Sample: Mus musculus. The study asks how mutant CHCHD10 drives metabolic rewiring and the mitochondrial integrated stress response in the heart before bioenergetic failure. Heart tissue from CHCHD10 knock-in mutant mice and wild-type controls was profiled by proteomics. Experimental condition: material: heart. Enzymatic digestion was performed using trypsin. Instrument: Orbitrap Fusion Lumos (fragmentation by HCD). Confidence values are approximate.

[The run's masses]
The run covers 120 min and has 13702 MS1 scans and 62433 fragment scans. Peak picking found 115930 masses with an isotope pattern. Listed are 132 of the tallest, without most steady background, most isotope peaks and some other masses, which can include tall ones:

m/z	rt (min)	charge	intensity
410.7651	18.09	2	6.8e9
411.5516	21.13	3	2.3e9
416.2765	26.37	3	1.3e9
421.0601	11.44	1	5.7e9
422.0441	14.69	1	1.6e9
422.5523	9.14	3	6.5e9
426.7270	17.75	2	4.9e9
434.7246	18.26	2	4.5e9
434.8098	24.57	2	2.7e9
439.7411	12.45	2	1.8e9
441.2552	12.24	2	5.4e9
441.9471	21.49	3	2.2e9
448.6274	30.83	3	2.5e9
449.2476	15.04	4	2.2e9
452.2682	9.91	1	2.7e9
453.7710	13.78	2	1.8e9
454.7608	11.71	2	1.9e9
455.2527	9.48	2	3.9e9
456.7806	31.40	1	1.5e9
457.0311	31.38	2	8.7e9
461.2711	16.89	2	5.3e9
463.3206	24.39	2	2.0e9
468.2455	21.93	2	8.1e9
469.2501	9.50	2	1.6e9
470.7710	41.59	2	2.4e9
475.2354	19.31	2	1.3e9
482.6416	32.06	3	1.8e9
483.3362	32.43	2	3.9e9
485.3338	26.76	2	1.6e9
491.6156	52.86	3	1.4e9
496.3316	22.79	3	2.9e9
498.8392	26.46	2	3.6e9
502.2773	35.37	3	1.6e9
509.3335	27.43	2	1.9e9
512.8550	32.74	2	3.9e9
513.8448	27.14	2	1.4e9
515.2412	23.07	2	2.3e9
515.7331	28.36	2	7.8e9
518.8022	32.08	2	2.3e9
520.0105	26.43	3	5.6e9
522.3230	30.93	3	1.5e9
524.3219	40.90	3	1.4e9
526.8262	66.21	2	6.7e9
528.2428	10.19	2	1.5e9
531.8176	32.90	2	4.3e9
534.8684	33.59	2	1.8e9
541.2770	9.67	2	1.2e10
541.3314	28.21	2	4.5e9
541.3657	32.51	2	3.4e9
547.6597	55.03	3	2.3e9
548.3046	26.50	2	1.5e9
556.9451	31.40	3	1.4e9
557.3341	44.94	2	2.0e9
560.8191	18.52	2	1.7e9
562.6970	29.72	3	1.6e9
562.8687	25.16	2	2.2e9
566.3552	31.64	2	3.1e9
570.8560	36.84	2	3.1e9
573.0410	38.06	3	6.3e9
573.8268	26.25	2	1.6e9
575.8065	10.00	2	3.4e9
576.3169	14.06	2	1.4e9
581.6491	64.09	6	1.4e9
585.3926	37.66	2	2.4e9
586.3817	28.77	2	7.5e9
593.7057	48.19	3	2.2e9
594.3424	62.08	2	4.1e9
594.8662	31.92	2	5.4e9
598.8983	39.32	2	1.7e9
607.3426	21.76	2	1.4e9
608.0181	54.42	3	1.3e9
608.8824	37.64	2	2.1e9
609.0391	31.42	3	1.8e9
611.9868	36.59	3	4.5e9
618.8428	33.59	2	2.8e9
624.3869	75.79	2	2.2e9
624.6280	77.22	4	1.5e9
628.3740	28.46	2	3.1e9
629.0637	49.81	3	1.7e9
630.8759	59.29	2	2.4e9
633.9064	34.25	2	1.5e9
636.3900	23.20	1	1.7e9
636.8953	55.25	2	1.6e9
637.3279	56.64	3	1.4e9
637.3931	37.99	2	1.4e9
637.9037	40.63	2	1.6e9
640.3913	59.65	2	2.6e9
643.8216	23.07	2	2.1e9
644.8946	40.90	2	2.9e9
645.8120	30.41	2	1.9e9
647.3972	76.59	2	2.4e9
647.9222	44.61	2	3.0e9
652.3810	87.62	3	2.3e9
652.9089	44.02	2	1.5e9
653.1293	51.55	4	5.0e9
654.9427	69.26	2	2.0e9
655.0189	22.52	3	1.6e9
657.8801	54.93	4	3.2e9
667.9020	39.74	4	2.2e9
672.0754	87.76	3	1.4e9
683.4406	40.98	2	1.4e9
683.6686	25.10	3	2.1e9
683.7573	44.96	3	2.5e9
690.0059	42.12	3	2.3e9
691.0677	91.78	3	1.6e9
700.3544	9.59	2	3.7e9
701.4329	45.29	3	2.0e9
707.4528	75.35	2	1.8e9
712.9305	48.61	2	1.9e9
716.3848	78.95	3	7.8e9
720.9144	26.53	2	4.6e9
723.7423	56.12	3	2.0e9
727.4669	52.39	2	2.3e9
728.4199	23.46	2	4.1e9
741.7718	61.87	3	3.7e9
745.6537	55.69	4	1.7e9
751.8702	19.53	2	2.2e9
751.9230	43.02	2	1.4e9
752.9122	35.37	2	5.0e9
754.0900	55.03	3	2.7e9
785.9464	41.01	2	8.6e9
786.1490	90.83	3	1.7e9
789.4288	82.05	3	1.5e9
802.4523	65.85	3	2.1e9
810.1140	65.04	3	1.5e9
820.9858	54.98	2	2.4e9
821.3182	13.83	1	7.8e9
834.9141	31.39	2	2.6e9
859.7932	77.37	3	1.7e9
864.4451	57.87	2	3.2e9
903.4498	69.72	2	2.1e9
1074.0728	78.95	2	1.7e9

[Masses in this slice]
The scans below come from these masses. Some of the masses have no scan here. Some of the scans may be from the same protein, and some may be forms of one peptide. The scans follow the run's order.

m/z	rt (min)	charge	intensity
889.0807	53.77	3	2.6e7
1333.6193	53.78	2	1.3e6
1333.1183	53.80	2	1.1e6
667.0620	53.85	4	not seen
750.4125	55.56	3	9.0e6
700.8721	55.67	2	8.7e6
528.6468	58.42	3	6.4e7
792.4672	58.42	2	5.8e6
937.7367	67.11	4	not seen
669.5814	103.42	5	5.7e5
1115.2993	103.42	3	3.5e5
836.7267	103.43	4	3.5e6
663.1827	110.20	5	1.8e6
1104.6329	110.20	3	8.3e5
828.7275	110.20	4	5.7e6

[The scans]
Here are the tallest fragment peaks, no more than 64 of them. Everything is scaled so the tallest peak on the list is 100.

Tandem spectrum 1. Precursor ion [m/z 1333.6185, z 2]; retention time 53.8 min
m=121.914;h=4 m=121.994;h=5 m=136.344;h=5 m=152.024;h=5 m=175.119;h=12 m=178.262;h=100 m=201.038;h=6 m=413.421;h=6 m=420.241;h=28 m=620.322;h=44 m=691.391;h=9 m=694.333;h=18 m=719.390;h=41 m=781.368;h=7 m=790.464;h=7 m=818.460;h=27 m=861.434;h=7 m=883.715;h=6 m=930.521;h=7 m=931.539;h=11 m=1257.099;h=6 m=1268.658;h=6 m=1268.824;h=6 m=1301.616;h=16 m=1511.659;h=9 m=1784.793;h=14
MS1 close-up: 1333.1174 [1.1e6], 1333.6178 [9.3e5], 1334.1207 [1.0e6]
Assignments:
175.119: y1 +R
694.333: y5
781.368: y6 +S
420.241: b1 +(+304.21)-D
620.322: b3 +AE
719.390: b4 +V
818.460: b5 +V
931.539: b6 +L
691.391: a4
790.464: a5
Leading candidate: (+304.21)-DAEVVLC(+57.02)GGTESM(+15.99)SQSPYC(+57.02)VR isolated at M+1 (good)

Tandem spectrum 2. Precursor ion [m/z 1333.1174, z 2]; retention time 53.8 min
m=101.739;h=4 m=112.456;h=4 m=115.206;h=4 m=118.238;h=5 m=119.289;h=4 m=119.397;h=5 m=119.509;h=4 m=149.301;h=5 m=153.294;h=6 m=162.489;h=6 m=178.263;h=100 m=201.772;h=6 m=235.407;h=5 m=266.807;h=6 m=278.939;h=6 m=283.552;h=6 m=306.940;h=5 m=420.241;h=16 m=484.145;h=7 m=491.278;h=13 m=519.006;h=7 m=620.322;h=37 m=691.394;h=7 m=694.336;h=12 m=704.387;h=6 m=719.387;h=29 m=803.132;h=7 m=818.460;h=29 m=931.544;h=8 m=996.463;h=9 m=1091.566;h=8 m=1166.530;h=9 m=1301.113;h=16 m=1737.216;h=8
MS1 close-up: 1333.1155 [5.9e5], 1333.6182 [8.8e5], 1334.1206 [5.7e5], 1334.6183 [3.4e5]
Assignments:
694.336: y5
996.463: y8 +SQS
420.241: b1 +(+304.21)-D
491.278: b2 +A
620.322: b3 +E
719.387: b4 +V
818.460: b5 +V
931.544: b6 +L
1091.566: b7 +C(+57.02)
1166.530: y10-CH4SO
691.394: a4
1301.113: parent-CH4SO++
Leading candidate: (+304.21)-DAEVVLC(+57.02)GGTESM(+15.99)SQSPYC(+57.02)VR (good)

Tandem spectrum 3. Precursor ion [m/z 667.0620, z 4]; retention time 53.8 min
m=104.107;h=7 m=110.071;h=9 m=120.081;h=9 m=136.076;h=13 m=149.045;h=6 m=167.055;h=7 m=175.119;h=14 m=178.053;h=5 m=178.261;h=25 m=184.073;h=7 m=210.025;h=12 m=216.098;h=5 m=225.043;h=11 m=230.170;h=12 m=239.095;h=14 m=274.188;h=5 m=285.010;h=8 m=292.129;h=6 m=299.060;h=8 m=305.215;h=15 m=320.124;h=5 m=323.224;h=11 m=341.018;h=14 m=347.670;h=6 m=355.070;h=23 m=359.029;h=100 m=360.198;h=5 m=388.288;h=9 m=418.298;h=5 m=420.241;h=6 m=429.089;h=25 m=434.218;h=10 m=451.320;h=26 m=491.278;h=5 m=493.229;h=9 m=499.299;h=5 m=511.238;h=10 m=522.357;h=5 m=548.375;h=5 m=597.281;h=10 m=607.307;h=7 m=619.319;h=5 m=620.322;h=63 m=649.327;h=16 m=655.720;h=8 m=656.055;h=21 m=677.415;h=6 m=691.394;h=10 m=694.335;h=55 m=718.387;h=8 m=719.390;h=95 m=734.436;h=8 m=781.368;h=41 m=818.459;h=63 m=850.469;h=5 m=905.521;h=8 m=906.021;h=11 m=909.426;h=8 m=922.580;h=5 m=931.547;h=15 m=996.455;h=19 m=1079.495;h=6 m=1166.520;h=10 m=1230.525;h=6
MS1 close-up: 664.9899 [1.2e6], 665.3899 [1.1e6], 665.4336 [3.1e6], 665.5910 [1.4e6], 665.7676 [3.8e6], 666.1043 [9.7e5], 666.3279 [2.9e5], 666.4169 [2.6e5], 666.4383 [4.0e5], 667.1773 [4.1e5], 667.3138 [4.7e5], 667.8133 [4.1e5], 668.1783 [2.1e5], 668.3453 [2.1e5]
Same neutral mass as scan 2, in a different charge state and at about the same time. Recurring here: that scan's b1, b2, b3, b4, b5, b6, y5 and y8.
Assignments:
175.119: y1 +R
274.188: y2 +V
434.218: y3 +C(+57.02)
597.281: y4 +Y
694.335: y5 +P
347.670: y5++
781.368: y6 +S
909.426: y7 +Q
996.455: y8 +S
1230.525: y10 +SM(+15.99)
420.241: b1 +(+304.21)-D
491.278: b2 +A
620.322: b3 +E
719.390: b4 +V
818.459: b5 +V
931.547: b6 +L
1079.495: y9-CH4SO
1166.520: y10-CH4SO
691.394: a4
216.098: int. SQ
136.076: immonium Y
305.215: intact tag
Leading candidate: (+304.21)-DAEVVLC(+57.02)GGTESM(+15.99)SQSPYC(+57.02)VR (firm)

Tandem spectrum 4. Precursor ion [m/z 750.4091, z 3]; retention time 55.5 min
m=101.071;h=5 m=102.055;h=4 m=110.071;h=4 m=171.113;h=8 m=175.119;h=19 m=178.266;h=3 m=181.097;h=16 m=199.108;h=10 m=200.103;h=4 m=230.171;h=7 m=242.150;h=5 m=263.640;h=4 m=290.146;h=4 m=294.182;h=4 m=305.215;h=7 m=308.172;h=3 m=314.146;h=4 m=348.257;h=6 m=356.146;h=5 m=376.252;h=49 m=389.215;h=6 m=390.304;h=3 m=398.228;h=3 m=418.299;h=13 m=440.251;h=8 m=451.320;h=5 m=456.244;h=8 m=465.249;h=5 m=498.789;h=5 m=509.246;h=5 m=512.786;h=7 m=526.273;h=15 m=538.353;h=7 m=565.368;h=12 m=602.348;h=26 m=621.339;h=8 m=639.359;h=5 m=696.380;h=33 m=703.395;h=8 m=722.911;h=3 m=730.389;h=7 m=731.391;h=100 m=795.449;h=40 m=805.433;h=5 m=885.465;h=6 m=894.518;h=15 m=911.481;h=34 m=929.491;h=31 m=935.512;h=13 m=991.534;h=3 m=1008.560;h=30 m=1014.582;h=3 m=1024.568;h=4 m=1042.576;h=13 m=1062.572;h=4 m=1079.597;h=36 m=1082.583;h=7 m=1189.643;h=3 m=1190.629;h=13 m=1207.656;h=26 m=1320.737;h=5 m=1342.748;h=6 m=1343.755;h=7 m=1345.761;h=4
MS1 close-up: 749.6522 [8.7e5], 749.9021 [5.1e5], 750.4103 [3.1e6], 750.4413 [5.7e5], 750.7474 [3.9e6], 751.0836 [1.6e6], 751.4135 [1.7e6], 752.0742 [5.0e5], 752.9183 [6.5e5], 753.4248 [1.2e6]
Assignments:
175.119: y1 +R
290.146: y2 +D
389.215: y3 +V
526.273: y4 +H
263.640: y4++
639.359: y5 +I
696.380: y6 +G
795.449: y7 +V
398.228: y7++
894.518: y8 +V
1008.560: y9 +N
1079.597: y10 +A
1207.656: y11 +Q
1320.737: y12 +I
376.252: b1 +(+304.21)-A
602.348: b3 +PE
731.391: b4 +E
929.491: b6 +PT
1042.576: b7 +I
509.246: y4-NH3
991.534: y9-NH3
1062.572: y10-NH3
1189.643: y11-H2O
1190.629: y11-NH3
911.481: b6-H2O
1024.568: b7-H2O
348.257: a1
703.395: a4
1014.582: a7
171.113: int. GI
181.097: int. PT-H2O
199.108: int. PT
200.103: int. QA
242.150: int. IQ
308.172: int. GIH
314.146: int. QAN
356.146: int. PEE
440.251: int. PTIQ
465.249: int. IHVD
101.071: immonium Q
102.055: immonium E
110.071: immonium H
305.215: intact tag
Leading candidate: (+304.21)-APEEPTIQANVVGIHVDR (good)

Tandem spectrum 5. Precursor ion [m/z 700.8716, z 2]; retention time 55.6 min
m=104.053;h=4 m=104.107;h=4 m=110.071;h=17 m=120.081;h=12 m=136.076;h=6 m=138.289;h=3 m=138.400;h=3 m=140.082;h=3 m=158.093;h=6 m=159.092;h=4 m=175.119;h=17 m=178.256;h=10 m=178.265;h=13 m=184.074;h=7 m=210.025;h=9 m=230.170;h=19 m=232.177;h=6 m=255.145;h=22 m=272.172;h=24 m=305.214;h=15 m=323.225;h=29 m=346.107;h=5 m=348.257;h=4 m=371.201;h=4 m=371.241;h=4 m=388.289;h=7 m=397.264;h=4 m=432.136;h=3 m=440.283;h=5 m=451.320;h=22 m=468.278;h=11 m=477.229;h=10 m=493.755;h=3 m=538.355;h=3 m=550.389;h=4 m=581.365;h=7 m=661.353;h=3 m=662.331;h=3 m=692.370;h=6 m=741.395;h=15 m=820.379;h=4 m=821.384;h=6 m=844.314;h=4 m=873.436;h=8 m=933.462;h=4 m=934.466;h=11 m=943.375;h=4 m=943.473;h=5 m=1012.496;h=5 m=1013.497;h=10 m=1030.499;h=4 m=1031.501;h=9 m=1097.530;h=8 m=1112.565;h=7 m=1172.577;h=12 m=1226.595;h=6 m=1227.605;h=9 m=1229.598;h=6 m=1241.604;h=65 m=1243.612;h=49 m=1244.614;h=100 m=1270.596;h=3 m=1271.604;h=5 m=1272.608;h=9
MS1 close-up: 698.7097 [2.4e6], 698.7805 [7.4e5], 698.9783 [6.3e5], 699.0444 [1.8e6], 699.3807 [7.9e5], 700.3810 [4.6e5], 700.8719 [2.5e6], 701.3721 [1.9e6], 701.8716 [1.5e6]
Assignments:
175.119: y1 +R
272.172: y2 +P
371.241: y3 +V
820.379: y7
933.462: y8 +L
468.278: b1 +(+304.21)-Y
581.365: b2 +L
741.395: b3 +C(+57.02)
943.473: b5 +MA
1030.499: b6 +S
158.093: y1-NH3
255.145: y2-NH3
1012.496: b6-H2O
440.283: a1
104.053: immonium M
136.076: immonium Y
305.214: intact tag
Leading candidate: (+304.21)-YLC(+57.02)MASVPR (firm)

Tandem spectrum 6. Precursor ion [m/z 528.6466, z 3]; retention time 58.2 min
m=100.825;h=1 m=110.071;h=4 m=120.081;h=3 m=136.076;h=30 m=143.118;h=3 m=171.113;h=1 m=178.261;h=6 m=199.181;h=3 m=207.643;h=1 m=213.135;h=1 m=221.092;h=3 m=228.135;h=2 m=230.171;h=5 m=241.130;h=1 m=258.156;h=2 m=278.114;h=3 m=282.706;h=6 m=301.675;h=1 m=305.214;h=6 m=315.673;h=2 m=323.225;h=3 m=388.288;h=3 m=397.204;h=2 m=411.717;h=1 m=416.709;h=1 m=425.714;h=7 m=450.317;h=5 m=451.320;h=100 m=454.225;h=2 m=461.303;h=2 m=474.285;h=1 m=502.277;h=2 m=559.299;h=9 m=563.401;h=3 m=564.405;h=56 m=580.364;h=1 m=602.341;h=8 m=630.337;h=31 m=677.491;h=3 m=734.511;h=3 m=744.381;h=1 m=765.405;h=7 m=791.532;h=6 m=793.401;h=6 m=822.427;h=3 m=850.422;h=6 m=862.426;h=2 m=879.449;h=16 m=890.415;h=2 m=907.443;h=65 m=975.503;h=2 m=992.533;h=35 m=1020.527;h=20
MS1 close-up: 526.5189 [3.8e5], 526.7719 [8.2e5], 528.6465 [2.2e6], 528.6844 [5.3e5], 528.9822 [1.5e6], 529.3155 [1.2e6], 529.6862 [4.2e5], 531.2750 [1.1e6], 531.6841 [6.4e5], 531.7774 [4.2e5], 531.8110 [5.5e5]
Assignments:
451.320: y1 +K(+304.21)
564.405: y2 +L
282.706: y2++
677.491: y3 +L
734.511: y4 +G
791.532: y5 +G
258.156: b2 +RT
502.277: b4 +PF
559.299: b5 +G
630.337: b6 +A
315.673: b6++
793.401: b7 +Y
397.204: b7++
850.422: b8 +G
425.714: b8++
907.443: b9 +G
454.225: b9++
1020.527: b10 +L
241.130: b2-NH3
416.709: b8-H2O++
890.415: b9-NH3
474.285: a4
602.341: a6
765.405: a7
822.427: a8
879.449: a9
992.533: a10
143.118: int. GL-CO
171.113: int. GL
221.092: int. YG
228.135: int. GGL
278.114: int. YGG
120.081: immonium F
136.076: immonium Y
305.214: intact tag
Leading candidate: RTPFGAYGGLLK(+304.21) (firm)

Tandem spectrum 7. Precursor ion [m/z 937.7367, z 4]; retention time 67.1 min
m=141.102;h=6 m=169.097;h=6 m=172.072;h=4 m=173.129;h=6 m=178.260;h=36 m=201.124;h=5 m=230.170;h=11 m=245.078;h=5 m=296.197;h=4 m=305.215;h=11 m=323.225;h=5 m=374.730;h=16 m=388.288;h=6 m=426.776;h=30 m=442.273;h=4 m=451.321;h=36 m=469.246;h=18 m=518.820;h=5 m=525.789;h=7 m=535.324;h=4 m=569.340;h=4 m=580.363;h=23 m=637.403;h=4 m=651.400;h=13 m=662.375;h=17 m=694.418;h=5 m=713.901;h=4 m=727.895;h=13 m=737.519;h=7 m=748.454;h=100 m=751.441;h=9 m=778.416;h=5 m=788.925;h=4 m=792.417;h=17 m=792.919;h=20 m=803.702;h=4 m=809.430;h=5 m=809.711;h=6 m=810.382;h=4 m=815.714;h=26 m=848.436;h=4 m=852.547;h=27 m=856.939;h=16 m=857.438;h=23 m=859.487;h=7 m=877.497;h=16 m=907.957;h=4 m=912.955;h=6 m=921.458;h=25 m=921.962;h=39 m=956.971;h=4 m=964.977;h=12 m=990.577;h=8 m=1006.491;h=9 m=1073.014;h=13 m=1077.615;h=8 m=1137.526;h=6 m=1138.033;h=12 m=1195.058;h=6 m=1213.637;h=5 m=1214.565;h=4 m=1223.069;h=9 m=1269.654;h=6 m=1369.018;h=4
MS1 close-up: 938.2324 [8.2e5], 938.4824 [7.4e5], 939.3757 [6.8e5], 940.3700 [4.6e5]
Assignments:
451.321: y1 +K(+304.21)
580.363: y2 +E
651.400: y3 +A
748.454: y4 +P
374.730: y4++
877.497: y5 +E
990.577: y6 +L
1077.615: y7 +S
737.519: b1 +(+304.21)-K(+304.21)
852.547: b2 +D
426.776: b2++
518.820: b4++ +PS
569.340: b5++ +T
662.375: b7++ +GE
727.895: b8++ +M
792.417: b9++ +E
856.939: b10++ +E
921.458: b11++ +E
964.977: b12++ +S
1073.014: b14++ +TD
1137.526: b15++ +E
1223.069: b17++ +NG
859.487: y5-H2O
1006.491: b13-H2O++
141.102: int. PA-CO
169.097: int. PA
172.072: int. NG
173.129: int. LS-CO
201.124: int. LS
245.078: int. DE
305.215: intact tag
792.919: b9++ isotope
857.438: b10++ isotope
921.962: b11++ isotope
1138.033: b15++ isotope
Leading candidate: (+304.21)-K(+304.21)DPSTGEMEEESTDENGLLSLEPAEK(+304.21) (good)
Likely interfering peptide: (+304.21)-HYGFQLYQSDPSGNYGGWK(+304.21) (3+), giving y2 637.403, y3 694.418, y4 751.441, b4 809.430, b7 1213.637, y9 1269.654

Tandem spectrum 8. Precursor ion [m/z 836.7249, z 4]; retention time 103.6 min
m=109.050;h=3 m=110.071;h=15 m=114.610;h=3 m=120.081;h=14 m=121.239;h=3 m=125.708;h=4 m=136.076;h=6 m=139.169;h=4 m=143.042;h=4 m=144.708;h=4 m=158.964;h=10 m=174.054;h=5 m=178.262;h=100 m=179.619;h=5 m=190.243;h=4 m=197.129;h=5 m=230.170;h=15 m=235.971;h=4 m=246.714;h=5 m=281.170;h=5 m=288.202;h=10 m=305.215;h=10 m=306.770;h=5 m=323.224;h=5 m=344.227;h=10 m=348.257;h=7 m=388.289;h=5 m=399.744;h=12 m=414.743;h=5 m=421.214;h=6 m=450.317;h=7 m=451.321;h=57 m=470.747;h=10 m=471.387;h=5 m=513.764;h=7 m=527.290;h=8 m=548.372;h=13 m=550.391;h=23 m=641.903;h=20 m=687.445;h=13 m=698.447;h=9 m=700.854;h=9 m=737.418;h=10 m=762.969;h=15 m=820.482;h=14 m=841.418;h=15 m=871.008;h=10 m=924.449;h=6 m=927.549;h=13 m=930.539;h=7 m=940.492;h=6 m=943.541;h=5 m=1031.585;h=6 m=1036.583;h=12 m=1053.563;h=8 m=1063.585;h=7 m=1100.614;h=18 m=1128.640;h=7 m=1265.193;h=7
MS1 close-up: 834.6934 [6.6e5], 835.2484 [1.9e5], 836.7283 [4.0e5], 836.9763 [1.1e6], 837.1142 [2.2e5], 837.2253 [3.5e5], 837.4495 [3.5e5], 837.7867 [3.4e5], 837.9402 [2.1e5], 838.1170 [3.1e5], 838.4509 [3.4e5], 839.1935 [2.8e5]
Assignments:
451.321: y1 +K(+304.21)
550.391: y2 +V
687.445: y3 +H
344.227: y3++
930.539: y5 +DQ
1031.585: y6 +T
737.418: b4
641.903: b6++ +LK(+304.21)
698.447: b7++ +L
762.969: b8++ +E
820.482: b9++ +D
871.008: b10++ +T
927.549: b11++ +L
1036.583: b12++ +W(+31.99)
1100.614: b14++ +AG
1265.193: b17++ +LTD
399.744: y4-NH3++
1063.585: b13-NH3++
110.071: immonium H
120.081: immonium F
305.215: intact tag
Leading candidate: (+304.21)-FGLDLK(+304.21)LEDTLW(+31.99)AGLTDQHVK(+304.21) (good)

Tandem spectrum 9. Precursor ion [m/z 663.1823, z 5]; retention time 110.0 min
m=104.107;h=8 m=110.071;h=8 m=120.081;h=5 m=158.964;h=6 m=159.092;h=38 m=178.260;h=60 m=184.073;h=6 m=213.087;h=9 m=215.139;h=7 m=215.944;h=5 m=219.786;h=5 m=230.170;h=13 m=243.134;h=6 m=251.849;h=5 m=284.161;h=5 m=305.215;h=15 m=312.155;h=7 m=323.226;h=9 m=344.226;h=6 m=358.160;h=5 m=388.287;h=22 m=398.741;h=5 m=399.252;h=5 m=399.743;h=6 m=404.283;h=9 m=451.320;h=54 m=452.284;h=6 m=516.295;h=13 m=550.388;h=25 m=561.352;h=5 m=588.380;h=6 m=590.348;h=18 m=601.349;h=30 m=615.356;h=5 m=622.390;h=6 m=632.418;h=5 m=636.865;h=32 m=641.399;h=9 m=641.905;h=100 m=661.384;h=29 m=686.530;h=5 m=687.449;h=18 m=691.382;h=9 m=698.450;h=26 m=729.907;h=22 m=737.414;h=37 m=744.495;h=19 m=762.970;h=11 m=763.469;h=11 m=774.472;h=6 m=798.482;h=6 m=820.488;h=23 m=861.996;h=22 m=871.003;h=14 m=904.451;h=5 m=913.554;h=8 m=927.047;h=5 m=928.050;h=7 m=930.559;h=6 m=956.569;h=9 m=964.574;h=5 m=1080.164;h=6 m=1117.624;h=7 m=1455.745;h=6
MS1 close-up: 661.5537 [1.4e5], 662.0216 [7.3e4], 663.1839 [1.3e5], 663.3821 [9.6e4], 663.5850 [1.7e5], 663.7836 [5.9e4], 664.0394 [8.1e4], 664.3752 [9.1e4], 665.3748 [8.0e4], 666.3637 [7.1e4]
Compared with scan 8, the neutral mass is about 32.00 Da lighter. The peaks in common include that scan's b7++, b8++, b9++, b10++, y1, y2, y3 and y3++.
Assignments:
451.320: y1 +K(+304.21)
550.388: y2 +V
687.449: y3 +H
344.226: y3++
516.295: y6++ +TDQ
601.349: y8++ +GL
636.865: y9++ +A
729.907: y10++ +W
452.284: b1 +(+304.21)-F
622.390: b3 +GL
737.414: b4 +D
641.905: b6++ +LK(+304.21)
698.450: b7++ +L
762.970: b8++ +E
820.488: b9++ +D
871.003: b10++ +T
798.482: y4-NH3
399.743: y4-NH3++
861.996: b10-H2O++
215.139: int. TL
243.134: int. LE
358.160: int. LED
110.071: immonium H
120.081: immonium F
159.092: immonium W
305.215: intact tag
763.469: b8++ isotope
Leading candidate: (+304.21)-FGLDLK(+304.21)LEDTLWAGLTDQHVK(+304.21) (firm)

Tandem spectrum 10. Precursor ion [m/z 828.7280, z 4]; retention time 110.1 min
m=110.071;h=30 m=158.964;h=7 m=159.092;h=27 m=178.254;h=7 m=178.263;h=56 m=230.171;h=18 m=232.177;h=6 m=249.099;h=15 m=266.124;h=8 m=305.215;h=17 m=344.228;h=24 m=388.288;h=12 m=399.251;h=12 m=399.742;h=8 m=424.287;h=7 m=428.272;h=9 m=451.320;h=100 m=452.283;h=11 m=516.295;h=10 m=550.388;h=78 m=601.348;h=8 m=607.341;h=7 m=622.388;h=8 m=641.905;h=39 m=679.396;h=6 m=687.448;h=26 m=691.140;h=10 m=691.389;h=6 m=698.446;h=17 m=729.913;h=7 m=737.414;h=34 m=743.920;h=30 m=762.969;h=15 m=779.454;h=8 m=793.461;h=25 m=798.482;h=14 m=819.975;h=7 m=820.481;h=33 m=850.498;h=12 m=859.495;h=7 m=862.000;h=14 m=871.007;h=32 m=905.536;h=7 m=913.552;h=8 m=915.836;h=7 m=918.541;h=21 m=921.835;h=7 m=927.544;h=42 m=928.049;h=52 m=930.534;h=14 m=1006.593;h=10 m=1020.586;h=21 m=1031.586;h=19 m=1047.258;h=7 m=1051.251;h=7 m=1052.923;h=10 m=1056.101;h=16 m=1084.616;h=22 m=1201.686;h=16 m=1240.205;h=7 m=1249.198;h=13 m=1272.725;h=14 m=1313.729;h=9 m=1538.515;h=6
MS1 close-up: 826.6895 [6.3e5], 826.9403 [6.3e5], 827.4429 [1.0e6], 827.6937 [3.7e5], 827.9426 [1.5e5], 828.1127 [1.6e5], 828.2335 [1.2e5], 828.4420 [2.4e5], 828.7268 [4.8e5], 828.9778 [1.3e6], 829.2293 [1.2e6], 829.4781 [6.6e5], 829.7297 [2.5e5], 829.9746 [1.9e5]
The same neutral mass as scan 9, at another charge and at about the same time. Shared peaks include scan 9's b10++, y1, y2, y3, y3++, y6++, y8++ and y10++.
Assignments:
451.320: y1 +K(+304.21)
550.388: y2 +V
687.448: y3 +H
344.228: y3++
930.534: y5 +DQ
1031.586: y6 +T
516.295: y6++
1201.686: y8 +GL
601.348: y8++
1272.725: y9 +A
729.913: y10++ +W
452.283: b1 +(+304.21)-F
622.388: b3 +GL
737.414: b4 +D
850.498: b5 +L
641.905: b6++ +K(+304.21)
698.446: b7++ +L
762.969: b8++ +E
820.481: b9++ +D
871.007: b10++ +T
927.544: b11++ +L
1020.586: b12++ +W
1056.101: b13++ +A
1084.616: b14++ +G
1249.198: b17++ +LTD
798.482: y4-NH3
399.742: y4-NH3++
862.000: b10-H2O++
918.541: b11-H2O++
424.287: a1
266.124: int. QH
110.071: immonium H
159.092: immonium W
305.215: intact tag
928.049: b11++ isotope
Leading candidate: (+304.21)-FGLDLK(+304.21)LEDTLWAGLTDQHVK(+304.21) (firm)

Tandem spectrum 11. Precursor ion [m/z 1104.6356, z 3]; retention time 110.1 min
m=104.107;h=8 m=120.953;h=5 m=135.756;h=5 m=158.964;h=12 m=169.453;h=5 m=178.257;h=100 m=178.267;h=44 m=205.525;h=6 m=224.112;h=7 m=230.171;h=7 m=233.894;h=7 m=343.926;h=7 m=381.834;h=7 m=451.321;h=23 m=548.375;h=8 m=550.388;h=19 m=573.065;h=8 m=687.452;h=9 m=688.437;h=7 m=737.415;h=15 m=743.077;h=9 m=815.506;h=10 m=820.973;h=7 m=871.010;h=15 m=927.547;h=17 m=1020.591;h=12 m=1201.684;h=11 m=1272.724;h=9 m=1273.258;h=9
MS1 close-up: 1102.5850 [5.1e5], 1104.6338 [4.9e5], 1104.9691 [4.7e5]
The same neutral mass as scan 10, at another charge and at about the same time. Shared peaks include scan 10's b10++, b11++, b12++, y1, y2, y3, y8 and y9.
Assignments:
451.321: y1 +K(+304.21)
550.388: y2 +V
687.452: y3 +H
815.506: y4 +Q
1201.684: y8
1272.724: y9 +A
737.415: b4
871.010: b10++
927.547: b11++ +L
1020.591: b12++ +W
Leading candidate: (+304.21)-FGLDLK(+304.21)LEDTLWAGLTDQHVK(+304.21) (good)

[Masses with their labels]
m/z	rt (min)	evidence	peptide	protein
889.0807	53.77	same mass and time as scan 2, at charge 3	(+304.21)-DAEVVLC(+57.02)GGTESM(+15.99)SQSPYC(+57.02)VR	Acaa2
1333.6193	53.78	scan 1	(+304.21)-DAEVVLC(+57.02)GGTESM(+15.99)SQSPYC(+57.02)VR isolated at M+1	Acaa2
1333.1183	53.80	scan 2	(+304.21)-DAEVVLC(+57.02)GGTESM(+15.99)SQSPYC(+57.02)VR	Acaa2
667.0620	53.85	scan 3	(+304.21)-DAEVVLC(+57.02)GGTESM(+15.99)SQSPYC(+57.02)VR	Acaa2
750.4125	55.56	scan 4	(+304.21)-APEEPTIQANVVGIHVDR	Mcam
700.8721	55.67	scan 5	(+304.21)-YLC(+57.02)MASVPR	Mcam
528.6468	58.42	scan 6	RTPFGAYGGLLK(+304.21)	Acaa2
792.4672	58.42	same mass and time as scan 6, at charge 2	RTPFGAYGGLLK(+304.21)	Acaa2
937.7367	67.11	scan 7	(+304.21)-K(+304.21)DPSTGEMEEESTDENGLLSLEPAEK(+304.21)	Mcam
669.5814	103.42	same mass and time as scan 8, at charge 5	(+304.21)-FGLDLK(+304.21)LEDTLW(+31.99)AGLTDQHVK(+304.21)	Acaa2
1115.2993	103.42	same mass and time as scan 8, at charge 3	(+304.21)-FGLDLK(+304.21)LEDTLW(+31.99)AGLTDQHVK(+304.21)	Acaa2
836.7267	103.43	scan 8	(+304.21)-FGLDLK(+304.21)LEDTLW(+31.99)AGLTDQHVK(+304.21)	Acaa2
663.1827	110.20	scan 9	(+304.21)-FGLDLK(+304.21)LEDTLWAGLTDQHVK(+304.21)	Acaa2
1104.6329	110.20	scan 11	(+304.21)-FGLDLK(+304.21)LEDTLWAGLTDQHVK(+304.21)	Acaa2
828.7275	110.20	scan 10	(+304.21)-FGLDLK(+304.21)LEDTLWAGLTDQHVK(+304.21)	Acaa2

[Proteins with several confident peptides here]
- Scans 1, 2, 3, 6, 8, 9, 10 and 11: 3 peptides of 3-ketoacyl-CoA thiolase, mitochondrial (Acaa2, Q8BWT1). These scans cover residues 14-25, 110-130 and 138-158 of its 397 residues.
- Scans 4, 5 and 7: 3 peptides of Cell surface glycoprotein MUC18 (Mcam, Q8R2Y2). These scans cover residues 137-154, 289-314 and 407-415 of its 648 residues.